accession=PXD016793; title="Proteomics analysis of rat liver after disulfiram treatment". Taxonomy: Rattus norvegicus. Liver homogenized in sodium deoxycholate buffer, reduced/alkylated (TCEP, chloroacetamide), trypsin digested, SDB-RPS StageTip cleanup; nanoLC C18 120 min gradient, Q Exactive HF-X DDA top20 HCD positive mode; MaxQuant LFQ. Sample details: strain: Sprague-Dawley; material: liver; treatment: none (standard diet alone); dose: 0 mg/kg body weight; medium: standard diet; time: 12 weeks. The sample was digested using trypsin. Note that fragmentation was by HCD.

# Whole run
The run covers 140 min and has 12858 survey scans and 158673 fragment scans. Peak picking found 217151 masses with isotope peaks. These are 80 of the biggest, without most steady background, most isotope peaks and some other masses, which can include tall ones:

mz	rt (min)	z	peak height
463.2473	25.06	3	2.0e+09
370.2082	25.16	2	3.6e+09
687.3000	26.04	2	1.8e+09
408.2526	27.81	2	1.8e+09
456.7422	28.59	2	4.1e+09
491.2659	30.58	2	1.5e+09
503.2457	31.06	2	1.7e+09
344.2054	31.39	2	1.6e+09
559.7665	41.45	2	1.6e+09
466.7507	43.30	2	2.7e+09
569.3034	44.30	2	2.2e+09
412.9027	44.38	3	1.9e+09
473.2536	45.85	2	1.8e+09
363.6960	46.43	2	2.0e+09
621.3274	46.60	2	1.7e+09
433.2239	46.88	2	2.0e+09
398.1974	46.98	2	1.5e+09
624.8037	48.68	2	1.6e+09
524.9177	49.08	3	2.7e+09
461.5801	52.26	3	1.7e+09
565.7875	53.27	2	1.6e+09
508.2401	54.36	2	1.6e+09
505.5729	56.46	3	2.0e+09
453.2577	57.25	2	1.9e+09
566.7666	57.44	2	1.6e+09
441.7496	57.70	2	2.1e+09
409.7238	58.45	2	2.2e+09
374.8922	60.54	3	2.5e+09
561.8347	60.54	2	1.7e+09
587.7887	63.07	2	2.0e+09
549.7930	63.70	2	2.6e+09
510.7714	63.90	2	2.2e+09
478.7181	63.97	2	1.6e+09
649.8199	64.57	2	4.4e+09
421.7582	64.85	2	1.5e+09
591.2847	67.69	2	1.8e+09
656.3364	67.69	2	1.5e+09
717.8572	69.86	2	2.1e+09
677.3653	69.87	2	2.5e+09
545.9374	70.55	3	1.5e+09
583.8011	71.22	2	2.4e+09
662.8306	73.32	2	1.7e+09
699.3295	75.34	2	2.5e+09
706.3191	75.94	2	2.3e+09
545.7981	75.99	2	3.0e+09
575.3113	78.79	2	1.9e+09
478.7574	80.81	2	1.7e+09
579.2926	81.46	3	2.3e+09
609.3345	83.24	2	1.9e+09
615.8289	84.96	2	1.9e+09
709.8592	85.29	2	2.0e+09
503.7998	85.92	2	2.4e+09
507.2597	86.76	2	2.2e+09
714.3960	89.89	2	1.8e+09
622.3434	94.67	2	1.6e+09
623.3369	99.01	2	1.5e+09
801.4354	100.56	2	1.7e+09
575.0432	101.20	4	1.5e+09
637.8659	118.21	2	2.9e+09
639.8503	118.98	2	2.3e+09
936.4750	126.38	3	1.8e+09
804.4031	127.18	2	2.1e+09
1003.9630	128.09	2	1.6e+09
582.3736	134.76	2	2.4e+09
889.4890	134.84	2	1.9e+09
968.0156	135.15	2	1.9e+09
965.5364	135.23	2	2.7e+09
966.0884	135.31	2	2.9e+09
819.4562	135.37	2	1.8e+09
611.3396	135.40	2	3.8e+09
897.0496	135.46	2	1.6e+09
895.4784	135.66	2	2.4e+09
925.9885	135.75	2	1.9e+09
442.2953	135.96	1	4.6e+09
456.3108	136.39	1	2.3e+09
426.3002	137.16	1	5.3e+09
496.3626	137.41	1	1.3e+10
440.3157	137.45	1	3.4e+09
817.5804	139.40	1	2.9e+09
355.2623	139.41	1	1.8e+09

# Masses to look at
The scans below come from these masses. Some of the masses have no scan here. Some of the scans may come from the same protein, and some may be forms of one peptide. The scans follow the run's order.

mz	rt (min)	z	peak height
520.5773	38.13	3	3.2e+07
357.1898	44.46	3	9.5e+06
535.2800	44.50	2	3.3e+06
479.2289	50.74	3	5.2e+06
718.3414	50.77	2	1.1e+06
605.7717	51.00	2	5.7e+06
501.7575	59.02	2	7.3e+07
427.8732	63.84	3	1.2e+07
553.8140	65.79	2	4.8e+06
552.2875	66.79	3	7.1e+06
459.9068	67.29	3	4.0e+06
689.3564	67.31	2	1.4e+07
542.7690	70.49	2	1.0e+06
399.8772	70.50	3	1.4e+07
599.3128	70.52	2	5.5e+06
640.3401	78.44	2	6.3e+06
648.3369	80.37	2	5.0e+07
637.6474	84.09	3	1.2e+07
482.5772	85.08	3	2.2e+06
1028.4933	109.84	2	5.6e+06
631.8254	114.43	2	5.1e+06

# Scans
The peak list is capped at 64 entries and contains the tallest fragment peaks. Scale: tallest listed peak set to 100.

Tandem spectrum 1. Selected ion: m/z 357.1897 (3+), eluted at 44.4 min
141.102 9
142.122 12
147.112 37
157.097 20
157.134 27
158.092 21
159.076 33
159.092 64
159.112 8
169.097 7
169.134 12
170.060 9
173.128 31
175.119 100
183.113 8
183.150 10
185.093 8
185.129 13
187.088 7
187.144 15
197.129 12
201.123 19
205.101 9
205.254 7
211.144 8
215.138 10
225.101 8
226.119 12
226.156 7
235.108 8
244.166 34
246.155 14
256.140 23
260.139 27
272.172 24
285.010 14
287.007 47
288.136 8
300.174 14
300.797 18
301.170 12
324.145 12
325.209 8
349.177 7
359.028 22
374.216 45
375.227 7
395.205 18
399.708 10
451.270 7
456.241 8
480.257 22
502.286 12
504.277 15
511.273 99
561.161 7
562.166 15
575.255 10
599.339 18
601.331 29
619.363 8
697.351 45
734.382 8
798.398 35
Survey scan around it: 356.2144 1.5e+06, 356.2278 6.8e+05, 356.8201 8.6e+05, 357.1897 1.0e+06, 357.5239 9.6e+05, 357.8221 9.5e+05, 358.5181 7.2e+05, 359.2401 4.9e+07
Peptide: SALTWHQAR
Confidence: confident, 99%
From: Macrophage mannose receptor 1 (Mrc1, D3ZD31)
Fragment assignments: 175.119: y1, 511.273: y4, 159.092: immonium W, 697.351: y5, 374.216: y3, 798.398: y6, 244.166: a3, 159.076: b2, 260.139: internal TW-CO, 157.134: internal AL-CO, 256.140: y4++, 158.092: y1-NH3, 187.144: internal LT-CO, 246.155: y2, 185.129: internal AL, 324.145: internal WH, 197.129: internal LT-H2O, 399.708: y6++, 215.138: internal LT, 288.136: internal TW, 456.241: y7++, 349.177: y5++

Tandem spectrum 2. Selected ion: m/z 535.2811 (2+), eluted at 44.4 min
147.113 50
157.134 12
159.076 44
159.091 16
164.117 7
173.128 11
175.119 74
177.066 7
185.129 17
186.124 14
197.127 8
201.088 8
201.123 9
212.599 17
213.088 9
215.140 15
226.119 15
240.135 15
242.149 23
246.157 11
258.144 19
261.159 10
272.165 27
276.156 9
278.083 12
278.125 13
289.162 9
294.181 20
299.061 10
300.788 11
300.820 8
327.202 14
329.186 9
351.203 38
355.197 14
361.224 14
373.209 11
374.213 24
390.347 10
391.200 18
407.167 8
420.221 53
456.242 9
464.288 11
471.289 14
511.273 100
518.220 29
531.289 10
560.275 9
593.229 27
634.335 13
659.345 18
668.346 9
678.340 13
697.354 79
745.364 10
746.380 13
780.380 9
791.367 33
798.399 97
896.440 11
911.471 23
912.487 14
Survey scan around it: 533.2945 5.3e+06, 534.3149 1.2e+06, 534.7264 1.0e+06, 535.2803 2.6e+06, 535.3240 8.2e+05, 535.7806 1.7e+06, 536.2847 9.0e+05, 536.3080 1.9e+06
The same neutral mass as scan 1, in a different charge state and at about the same time. Shared peaks include that scan's b2, y1, y2, y3, y4, y5, y6 and y7++.
Peptide: SALTWHQAR
Confidence: confident, 99%
From: Macrophage mannose receptor 1 (Mrc1, D3ZD31)
Fragment assignments: 511.273: y4, 798.399: y6, 697.354: y5, 175.119: y1, 159.076: b2, 272.165: b3, 374.213: y3, 185.129: internal AL, 159.091: immonium W, 215.140: internal LT, 355.197: b4-H2O, 678.340: b6-H2O, 157.134: internal AL-CO, 373.209: b4, 246.157: y2, 780.380: y6-H2O, 456.242: y7++, 197.127: internal LT-H2O

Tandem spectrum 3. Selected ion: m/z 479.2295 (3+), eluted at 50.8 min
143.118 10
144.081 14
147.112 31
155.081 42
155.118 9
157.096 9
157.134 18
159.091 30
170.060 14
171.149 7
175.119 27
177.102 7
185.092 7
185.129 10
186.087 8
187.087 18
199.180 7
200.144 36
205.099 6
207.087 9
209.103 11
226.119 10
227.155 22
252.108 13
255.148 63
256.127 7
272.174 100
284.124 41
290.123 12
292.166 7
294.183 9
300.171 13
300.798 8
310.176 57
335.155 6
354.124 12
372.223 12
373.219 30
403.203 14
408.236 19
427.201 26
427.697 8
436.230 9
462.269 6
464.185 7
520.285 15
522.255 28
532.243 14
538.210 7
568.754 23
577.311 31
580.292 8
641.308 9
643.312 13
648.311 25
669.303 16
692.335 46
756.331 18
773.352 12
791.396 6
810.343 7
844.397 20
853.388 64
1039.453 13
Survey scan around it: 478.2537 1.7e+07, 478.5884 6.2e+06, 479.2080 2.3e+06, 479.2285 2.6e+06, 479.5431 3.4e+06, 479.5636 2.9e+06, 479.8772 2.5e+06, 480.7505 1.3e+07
Peptide: WLPGEPSHENNR
Confidence: confident, 99%
From: Macrophage mannose receptor 1 (Mrc1, D3ZD31)
Fragment assignments: 272.174: a2, 853.388: y7, 284.124: internal PGE, 159.091: immonium W, 175.119: y1, 427.201: y7++, 568.754: y10++, 756.331: y6, 669.303: y5, 532.243: y4, 403.203: y3, 1039.453: y9, 300.171: b2, 436.230: b4-H2O, 335.155: y5++

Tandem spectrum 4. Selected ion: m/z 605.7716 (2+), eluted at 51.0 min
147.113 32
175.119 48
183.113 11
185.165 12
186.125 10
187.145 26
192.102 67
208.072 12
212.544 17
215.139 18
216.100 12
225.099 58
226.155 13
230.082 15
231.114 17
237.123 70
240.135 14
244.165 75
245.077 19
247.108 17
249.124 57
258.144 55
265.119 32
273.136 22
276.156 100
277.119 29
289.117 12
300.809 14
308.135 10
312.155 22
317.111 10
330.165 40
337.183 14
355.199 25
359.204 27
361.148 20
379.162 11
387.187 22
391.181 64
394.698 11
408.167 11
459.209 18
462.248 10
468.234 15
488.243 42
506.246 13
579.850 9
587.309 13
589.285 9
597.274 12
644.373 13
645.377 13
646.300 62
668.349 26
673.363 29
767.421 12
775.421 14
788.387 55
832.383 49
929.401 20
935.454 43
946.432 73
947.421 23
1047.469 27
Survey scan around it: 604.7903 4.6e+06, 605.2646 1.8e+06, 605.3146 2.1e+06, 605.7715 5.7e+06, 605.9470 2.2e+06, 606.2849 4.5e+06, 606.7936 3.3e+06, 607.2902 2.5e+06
Peptide: YTNWGTDEPK
Confidence: confident, 99%
From: Macrophage mannose receptor 1 (Mrc1, D3ZD31)
Fragment assignments: 244.165: y2, 946.432: y8, 237.123: a2, 646.300: y6, 832.383: y7, 488.243: y4, 147.113: y1, 265.119: b2, 1047.469: y9, 355.199: y3-H2O, 361.148: b3-H2O, 929.401: y8-NH3, 247.108: b2-H2O, 226.155: y2-H2O, 379.162: b3, 589.285: y5

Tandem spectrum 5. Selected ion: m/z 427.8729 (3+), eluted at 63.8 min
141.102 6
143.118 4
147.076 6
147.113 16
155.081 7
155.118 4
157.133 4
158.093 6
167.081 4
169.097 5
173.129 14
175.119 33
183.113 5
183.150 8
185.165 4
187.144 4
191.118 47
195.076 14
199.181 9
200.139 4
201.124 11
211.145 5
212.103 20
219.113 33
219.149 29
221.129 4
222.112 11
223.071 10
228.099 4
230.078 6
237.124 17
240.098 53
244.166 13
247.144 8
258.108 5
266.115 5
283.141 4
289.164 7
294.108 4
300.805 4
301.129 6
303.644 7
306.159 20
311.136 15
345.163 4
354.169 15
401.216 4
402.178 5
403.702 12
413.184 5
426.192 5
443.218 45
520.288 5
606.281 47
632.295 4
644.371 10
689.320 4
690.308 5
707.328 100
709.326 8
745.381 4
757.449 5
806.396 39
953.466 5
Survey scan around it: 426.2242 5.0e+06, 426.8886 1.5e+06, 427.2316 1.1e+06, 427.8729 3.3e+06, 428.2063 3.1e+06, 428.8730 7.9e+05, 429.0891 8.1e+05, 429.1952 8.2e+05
Peptide: EQAFVTYHMR
Confidence: confident, 99%
From: Macrophage mannose receptor 1 (Mrc1, D3ZD31)
Fragment assignments: 707.328: y5, 240.098: b2-H2O, 191.118: internal AF-CO, 606.281: y4, 443.218: y3, 806.396: y6, 219.113: internal AF, 175.119: y1, 219.149: internal FV-CO, 306.159: y2, 354.169: y5++, 311.136: b3-H2O, 173.129: internal VT-CO, 403.702: y6++, 201.124: internal VT, 222.112: y3++, 247.144: internal FV, 303.644: y4++, 158.093: y1-NH3, 301.129: internal YH, 426.192: y3-NH3, 402.178: internal TYH, 953.466: y7, 183.113: internal VT-H2O, 258.108: b2, 690.308: y5-NH3, 689.320: y5-H2O, 345.163: y5-H2O++

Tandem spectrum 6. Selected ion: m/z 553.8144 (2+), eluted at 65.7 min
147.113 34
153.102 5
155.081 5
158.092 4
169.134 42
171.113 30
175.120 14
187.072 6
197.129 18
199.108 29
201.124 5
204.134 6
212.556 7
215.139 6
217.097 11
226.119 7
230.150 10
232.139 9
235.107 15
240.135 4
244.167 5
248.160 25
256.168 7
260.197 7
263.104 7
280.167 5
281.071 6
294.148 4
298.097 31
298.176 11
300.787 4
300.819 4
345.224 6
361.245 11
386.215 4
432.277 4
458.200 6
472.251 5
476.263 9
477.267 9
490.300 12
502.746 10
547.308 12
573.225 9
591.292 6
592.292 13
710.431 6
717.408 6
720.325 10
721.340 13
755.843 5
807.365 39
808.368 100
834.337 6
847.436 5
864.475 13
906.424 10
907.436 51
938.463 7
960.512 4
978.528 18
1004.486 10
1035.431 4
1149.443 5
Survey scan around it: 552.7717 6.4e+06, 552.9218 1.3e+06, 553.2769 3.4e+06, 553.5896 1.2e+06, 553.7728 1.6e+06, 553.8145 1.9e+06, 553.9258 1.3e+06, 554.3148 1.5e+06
Peptide: KNFGDLATIK
Confidence: probable, 90%
From: Macrophage mannose receptor 1 (Mrc1, D3ZD31)
Fragment assignments: 147.113: y1, 978.528: y9, 864.475: y8, 361.245: y3, 260.197: y2, 226.119: b2-NH3, 717.408: y7, 847.436: b8, 472.251: b9-NH3++, 432.277: y4, 960.512: b9

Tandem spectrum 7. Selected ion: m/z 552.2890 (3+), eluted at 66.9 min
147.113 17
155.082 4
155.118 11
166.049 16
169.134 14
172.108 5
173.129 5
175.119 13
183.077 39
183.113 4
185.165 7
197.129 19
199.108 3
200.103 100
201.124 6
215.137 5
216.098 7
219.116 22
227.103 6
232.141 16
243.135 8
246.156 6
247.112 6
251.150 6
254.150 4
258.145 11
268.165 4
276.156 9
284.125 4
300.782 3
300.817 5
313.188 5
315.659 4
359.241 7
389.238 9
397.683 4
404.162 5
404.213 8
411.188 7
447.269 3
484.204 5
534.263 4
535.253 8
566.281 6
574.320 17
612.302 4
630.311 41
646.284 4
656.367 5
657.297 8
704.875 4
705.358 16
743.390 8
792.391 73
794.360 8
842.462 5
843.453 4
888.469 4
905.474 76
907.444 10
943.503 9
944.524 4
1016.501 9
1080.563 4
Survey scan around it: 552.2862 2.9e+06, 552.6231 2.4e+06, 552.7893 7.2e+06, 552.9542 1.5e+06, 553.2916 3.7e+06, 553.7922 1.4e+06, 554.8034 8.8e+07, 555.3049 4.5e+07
Peptide: M[Oxidation]VSQIHTVIPEGAEK
Confidence: confident, 99%
From: Macrophage mannose receptor 1 (Mrc1, D3ZD31)
Fragment assignments: 630.311: y6, 219.116: a2, 147.113: y1, 258.145: y2-H2O, 943.503: y9, 276.156: y2, 404.213: y4, 743.390: y7, 247.112: b2, 842.462: y8, 1080.563: y10, 315.659: y6++, 612.302: y6-H2O, 183.113: b2-CH4SO, 704.875: y13++

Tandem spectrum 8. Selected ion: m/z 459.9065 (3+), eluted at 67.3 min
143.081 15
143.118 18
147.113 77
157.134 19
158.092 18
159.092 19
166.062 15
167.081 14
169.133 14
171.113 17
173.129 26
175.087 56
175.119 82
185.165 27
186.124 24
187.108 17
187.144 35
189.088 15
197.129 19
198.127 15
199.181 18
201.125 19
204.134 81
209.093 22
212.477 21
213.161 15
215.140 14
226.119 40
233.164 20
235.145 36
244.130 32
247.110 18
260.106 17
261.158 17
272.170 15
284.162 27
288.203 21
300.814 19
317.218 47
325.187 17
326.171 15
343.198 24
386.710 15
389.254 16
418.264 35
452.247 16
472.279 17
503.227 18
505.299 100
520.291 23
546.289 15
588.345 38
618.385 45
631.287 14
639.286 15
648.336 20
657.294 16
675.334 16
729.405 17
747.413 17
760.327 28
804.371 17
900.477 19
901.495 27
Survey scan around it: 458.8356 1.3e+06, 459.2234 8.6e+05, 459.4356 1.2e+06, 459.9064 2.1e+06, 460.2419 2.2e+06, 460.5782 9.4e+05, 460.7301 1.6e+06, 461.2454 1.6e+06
Peptide: DKVC[Carbamidomethyl]QELSTLGK
Confidence: confident, 99%
From: Vitamin D-binding protein (Gc, P04276)
Fragment assignments: 505.299: y5, 204.134: y2, 147.113: y1, 317.218: y3, 618.385: y6, 226.119: b2-H2O, 418.264: y4, 244.130: b2, 760.327: b6, 186.124: y2-H2O, 343.198: b3, 201.125: y4-NH3++, 503.227: b4, 325.187: b3-H2O, 187.108: y2-NH3, 326.171: b3-NH3, 631.287: b5

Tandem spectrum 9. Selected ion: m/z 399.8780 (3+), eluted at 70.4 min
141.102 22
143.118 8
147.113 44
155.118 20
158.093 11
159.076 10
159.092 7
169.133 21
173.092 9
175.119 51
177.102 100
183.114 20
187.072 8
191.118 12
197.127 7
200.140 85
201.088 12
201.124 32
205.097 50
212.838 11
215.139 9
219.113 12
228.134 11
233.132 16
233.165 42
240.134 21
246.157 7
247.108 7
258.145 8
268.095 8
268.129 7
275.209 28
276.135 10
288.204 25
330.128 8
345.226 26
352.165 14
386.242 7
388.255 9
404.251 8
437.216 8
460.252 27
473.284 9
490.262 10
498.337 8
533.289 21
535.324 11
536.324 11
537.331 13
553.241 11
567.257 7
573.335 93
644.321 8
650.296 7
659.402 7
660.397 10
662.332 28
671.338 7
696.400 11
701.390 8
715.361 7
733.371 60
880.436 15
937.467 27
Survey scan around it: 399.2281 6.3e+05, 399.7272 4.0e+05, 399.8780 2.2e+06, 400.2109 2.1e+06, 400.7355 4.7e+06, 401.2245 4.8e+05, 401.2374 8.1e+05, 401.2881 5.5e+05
Peptide: IFGFAEEEKK
Confidence: confident, 99%
From: Macrophage mannose receptor 1 (Mrc1, D3ZD31)
Fragment assignments: 733.371: y6, 147.113: y1, 233.165: a2, 662.332: y5, 275.209: y2, 937.467: y8, 533.289: y4, 880.436: y7, 352.165: internal FGF, 276.135: internal GFA, 644.321: y5-H2O, 404.251: y3, 258.145: y4-H2O++, 330.128: internal AEE, 715.361: y6-H2O, 386.242: y3-H2O

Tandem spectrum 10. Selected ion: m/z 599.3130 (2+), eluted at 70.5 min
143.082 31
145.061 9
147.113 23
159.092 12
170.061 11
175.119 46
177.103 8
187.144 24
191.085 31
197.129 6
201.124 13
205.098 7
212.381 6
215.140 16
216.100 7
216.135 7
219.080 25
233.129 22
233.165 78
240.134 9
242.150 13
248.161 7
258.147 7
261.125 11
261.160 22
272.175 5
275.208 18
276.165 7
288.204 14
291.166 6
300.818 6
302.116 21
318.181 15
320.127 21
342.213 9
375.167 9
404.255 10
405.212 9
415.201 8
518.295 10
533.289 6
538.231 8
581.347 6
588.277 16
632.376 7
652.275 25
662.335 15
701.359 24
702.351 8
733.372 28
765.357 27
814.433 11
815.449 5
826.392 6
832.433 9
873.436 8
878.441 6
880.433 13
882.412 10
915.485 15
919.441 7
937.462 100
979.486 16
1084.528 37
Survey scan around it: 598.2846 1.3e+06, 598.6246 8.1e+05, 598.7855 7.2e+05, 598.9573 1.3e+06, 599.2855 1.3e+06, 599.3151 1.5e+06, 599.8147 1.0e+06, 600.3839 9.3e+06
The same neutral mass as scan 9, in a different charge state and at about the same time. The peaks in common include that scan's y1, y2, y3, y4, y5, y6, y7 and y8.
Peptide: IFGFAEEEKK
Confidence: confident, 99%
From: Macrophage mannose receptor 1 (Mrc1, D3ZD31)
Fragment assignments: 937.462: y8, 233.165: a2, 1084.528: y9, 733.372: y6, 147.113: y1, 261.160: b2, 275.208: y2, 662.335: y5, 318.181: b3, 880.433: y7, 404.255: y3, 533.289: y4

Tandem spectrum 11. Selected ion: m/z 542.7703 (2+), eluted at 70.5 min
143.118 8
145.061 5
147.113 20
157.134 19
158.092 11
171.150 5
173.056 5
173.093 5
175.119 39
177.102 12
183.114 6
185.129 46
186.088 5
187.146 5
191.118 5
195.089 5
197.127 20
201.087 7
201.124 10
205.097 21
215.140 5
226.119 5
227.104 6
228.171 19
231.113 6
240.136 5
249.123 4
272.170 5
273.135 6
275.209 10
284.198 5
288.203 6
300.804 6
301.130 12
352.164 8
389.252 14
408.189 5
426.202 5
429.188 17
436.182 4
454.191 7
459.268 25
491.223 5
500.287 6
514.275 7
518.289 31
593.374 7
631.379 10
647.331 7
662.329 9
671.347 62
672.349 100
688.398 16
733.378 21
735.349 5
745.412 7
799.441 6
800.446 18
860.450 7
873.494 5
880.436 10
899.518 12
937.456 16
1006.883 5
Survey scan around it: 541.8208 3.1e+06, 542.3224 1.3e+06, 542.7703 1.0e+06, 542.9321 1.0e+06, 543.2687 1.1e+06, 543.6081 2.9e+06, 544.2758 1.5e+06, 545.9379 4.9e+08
Against scan 10, this peptide measures about 113.09 Da lighter. The two peak together, so the shorter may have broken off the longer in the ion source. The peaks in common include that scan's y1, y2, y5, y6, y7 and y8. Shifted by that mass: that scan's b3 to 205.097 (b2 here).
Peptide: FGFAEEEKK
Confidence: confident, 99%
From: Macrophage mannose receptor 1 (Mrc1, D3ZD31)
Fragment assignments: 733.378: y6, 205.097: b2, 147.113: y1, 937.456: y8, 177.102: a2, 275.209: y2, 880.436: y7, 662.329: y5, 352.164: b3

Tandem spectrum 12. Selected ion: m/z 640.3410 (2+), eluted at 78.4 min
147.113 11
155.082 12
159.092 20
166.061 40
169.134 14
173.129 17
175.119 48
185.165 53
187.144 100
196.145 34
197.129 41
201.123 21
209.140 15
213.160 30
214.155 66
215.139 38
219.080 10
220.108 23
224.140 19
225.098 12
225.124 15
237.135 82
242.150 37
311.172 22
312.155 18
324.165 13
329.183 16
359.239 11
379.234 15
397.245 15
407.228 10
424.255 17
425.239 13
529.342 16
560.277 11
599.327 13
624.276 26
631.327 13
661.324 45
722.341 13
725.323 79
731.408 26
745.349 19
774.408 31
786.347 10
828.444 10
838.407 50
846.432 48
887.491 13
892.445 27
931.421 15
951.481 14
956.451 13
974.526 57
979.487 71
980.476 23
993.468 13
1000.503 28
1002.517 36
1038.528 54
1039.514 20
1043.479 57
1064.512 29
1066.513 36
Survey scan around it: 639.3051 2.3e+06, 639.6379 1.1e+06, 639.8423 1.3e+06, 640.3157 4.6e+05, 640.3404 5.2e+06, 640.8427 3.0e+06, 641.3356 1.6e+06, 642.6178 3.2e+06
Peptide: QLSLLTTM[Oxidation]SNR
Confidence: confident, 99%
From: a variant or close relative of Vitamin D-binding protein (Gc, P04276)
Fragment assignments: 725.323: y6, 214.155: a2, 974.526: y9-CH4SO, 1038.528: y9, 838.407: y7, 175.119: y1, 661.324: y6-CH4SO, 242.150: b2, 774.408: y7-CH4SO, 624.276: y5, 311.172: b3-H2O, 224.140: b2-H2O, 312.155: b3-NH3, 424.255: b4-H2O, 329.183: b3, 225.124: b2-NH3, 951.481: y8, 631.327: precursor-H2O++, 887.491: y8-CH4SO, 425.239: b4-NH3, 560.277: y5-CH4SO

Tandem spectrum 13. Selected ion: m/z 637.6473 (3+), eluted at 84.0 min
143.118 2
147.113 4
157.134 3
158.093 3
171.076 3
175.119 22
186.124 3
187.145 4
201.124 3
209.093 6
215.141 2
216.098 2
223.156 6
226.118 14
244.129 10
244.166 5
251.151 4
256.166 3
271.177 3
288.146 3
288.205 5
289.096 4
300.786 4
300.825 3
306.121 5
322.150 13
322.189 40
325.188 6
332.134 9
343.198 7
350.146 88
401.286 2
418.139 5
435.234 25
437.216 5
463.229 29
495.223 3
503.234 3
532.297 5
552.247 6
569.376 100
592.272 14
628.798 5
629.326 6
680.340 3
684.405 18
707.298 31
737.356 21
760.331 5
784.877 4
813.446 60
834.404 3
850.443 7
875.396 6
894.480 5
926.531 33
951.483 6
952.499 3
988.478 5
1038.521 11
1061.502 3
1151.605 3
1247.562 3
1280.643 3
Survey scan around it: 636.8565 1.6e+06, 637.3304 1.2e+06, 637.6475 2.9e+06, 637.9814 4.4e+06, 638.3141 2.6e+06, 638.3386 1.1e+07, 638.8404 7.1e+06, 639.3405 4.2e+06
Relative to scan 8, the neutral mass is about 533.22 Da heavier. Recurring here: that scan's b2, b3, b4 and b6. Shifted by that mass: scan 8's y1 to 680.340 (y5 here), y2 to 737.356 (y6 here), y3 to 850.443 (y7 here), y4 to 951.483 (y8 here), y5 to 1038.521 (y9 here).
Peptide: DKVC[Carbamidomethyl]QELSTLGKDDFR
Confidence: confident, 99%
From: Vitamin D-binding protein (Gc, P04276)
Fragment assignments: 322.189: y2, 175.119: y1, 737.356: y6, 226.118: b2-H2O, 1038.521: y9, 244.129: b2, 343.198: b3, 850.443: y7, 552.247: y4, 951.483: y8, 325.188: b3-H2O, 418.139: internal C[Carbamidomethyl]QE, 437.216: y3, 760.331: b6, 784.877: y13++, 158.093: y1-NH3, 1151.605: y10, 1280.643: y11, 834.404: y14++, 680.340: y5, 1061.502: b9, 503.234: b4

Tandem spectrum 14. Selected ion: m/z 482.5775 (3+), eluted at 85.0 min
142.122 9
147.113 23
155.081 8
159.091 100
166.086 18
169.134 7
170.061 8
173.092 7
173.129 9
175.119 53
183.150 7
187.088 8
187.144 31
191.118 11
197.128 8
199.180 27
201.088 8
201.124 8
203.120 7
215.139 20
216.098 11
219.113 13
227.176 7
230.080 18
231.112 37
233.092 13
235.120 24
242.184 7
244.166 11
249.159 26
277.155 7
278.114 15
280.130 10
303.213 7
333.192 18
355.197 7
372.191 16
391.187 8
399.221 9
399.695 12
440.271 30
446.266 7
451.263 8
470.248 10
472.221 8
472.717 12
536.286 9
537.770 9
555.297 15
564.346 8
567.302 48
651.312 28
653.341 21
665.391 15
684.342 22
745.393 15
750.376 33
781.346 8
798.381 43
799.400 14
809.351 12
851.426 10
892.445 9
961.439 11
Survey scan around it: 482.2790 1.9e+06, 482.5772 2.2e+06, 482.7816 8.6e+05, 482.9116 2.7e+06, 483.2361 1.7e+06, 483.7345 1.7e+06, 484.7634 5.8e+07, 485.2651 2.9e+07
Peptide: [Gln->pyro-Glu]-QFLIYNEDHKR
Confidence: confident, 99%
From: Macrophage mannose receptor 1 (Mrc1, D3ZD31)
Fragment assignments: 175.119: y1, 798.381: y6, 231.112: a2, 440.271: y3, 684.342: y5, 372.191: b3, 555.297: y4, 472.717: y7-NH3++, 399.695: y6++, 961.439: y7, 537.770: y8++, 472.221: y7-H2O++, 391.187: y6-NH3++, 781.346: y6-NH3, 303.213: y2

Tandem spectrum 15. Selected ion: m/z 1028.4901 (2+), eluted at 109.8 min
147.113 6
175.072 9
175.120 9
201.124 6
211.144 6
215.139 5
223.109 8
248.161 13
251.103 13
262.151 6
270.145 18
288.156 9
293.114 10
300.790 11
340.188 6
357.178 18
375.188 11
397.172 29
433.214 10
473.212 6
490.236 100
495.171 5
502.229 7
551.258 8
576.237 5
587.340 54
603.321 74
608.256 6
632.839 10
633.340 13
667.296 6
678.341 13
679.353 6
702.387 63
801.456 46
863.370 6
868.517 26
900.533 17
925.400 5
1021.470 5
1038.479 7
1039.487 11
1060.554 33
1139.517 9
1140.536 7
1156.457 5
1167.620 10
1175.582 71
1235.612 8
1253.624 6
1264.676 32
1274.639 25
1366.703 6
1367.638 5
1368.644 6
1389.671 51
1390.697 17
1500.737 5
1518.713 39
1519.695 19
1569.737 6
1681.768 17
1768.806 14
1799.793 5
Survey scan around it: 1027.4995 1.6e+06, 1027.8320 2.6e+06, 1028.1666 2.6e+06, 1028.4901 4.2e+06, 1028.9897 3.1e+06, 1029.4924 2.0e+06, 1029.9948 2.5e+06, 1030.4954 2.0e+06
Peptide: SSLSYEDVDC[Carbamidomethyl]VVVIGGNSR
Confidence: confident, 99%
From: Macrophage mannose receptor 1 (Mrc1, D3ZD31)
Fragment assignments: 490.236: y5, 603.321: y6, 1175.582: y11, 702.387: y7, 1389.671: y13, 801.456: y8, 1518.713: y14, 1060.554: y10, 1274.639: y12, 357.178: b4-H2O, 270.145: b3-H2O, 900.533: y9, 1681.768: y15, 1768.806: y16, 251.103: internal SY, 375.188: b4, 293.114: internal YE, 433.214: y4, 175.120: y1, 175.072: b2, 288.156: b3, 223.109: internal SY-CO, 863.370: b8-H2O, 201.124: internal SL, 262.151: y2, 667.296: b6, 473.212: y5-NH3, 1500.737: y14-H2O, 495.171: internal SYED, 1156.457: b10

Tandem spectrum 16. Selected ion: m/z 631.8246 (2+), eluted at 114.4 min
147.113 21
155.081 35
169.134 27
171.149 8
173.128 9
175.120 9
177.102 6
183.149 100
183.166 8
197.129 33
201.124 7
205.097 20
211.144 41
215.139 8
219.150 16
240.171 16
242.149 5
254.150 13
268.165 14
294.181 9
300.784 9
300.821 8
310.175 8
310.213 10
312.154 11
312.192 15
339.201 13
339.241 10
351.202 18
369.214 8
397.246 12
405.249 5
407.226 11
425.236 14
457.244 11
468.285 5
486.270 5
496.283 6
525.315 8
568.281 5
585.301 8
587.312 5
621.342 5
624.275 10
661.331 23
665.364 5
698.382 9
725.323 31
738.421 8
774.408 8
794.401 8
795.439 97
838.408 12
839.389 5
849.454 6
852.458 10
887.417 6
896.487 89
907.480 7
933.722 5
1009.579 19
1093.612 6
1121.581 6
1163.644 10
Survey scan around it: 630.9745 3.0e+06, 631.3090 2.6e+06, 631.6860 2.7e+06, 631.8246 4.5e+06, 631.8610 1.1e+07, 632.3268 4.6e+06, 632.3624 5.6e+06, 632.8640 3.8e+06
Compared with scan 12, this peptide measures about 17.03 Da lighter. Recurring here: that scan's y1, y5, y6 and y7. Moved by the same mass: scan 12's b3 to 312.154.
Peptide: [Gln->pyro-Glu]-QLSLLTTM[Oxidation]SNR
Confidence: probable, 90%
From: a variant or close relative of Vitamin D-binding protein (Gc, P04276)
Fragment assignments: 197.129: a2, 725.323: y6, 425.236: b4, 838.408: y7, 397.246: a4, 312.154: b3, 407.226: b4-H2O, 624.275: y5, 175.120: y1, 774.408: y7-CH4SO
Apparently also in the isolation window: VGPITPLQFYK, charge 2, m/z 631.86; its peaks: 147.113: y1, 254.150: b3, 310.175: y2, 457.244: y3, 585.301: y4, 698.382: y5, 795.439: y6, 896.487: y7, 1163.644: y10

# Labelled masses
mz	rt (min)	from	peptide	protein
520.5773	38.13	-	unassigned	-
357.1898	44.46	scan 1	SALTWHQAR	Mrc1
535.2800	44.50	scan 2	SALTWHQAR	Mrc1
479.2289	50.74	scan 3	WLPGEPSHENNR	Mrc1
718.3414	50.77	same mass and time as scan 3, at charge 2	WLPGEPSHENNR	Mrc1
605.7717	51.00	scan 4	YTNWGTDEPK	Mrc1
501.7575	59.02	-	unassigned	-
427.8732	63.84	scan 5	EQAFVTYHMR	Mrc1
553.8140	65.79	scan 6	KNFGDLATIK	Mrc1
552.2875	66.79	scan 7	M[Oxidation]VSQIHTVIPEGAEK	Mrc1
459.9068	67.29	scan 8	DKVC[Carbamidomethyl]QELSTLGK	Gc
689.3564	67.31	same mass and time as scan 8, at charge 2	DKVC[Carbamidomethyl]QELSTLGK	Gc
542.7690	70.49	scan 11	FGFAEEEKK	Mrc1
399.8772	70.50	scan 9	IFGFAEEEKK	Mrc1
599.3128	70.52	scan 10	IFGFAEEEKK	Mrc1
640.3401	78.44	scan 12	QLSLLTTM[Oxidation]SNR	a variant or close relative of Gc
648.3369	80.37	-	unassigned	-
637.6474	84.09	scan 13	DKVC[Carbamidomethyl]QELSTLGKDDFR	Gc
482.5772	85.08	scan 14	[Gln->pyro-Glu]-QFLIYNEDHKR	Mrc1
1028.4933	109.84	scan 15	SSLSYEDVDC[Carbamidomethyl]VVVIGGNSR	Mrc1
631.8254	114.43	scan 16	[Gln->pyro-Glu]-QLSLLTTM[Oxidation]SNR	a variant or close relative of Gc

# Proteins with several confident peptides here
- Scans 1, 2, 3, 4, 5, 6, 7, 9, 10, 11, 14 and 15: 10 peptides of Macrophage mannose receptor 1 (Mrc1, D3ZD31). These scans cover residues 31-41, 243-251, 455-466, 495-509, 837-846, 965-974, 998-1007, 1049-1067 and 1182-1191 of its 1463 residues.
- Scans 8, 12, 13 and 16: 3 peptides of Vitamin D-binding protein (Gc, P04276) or of its close relatives.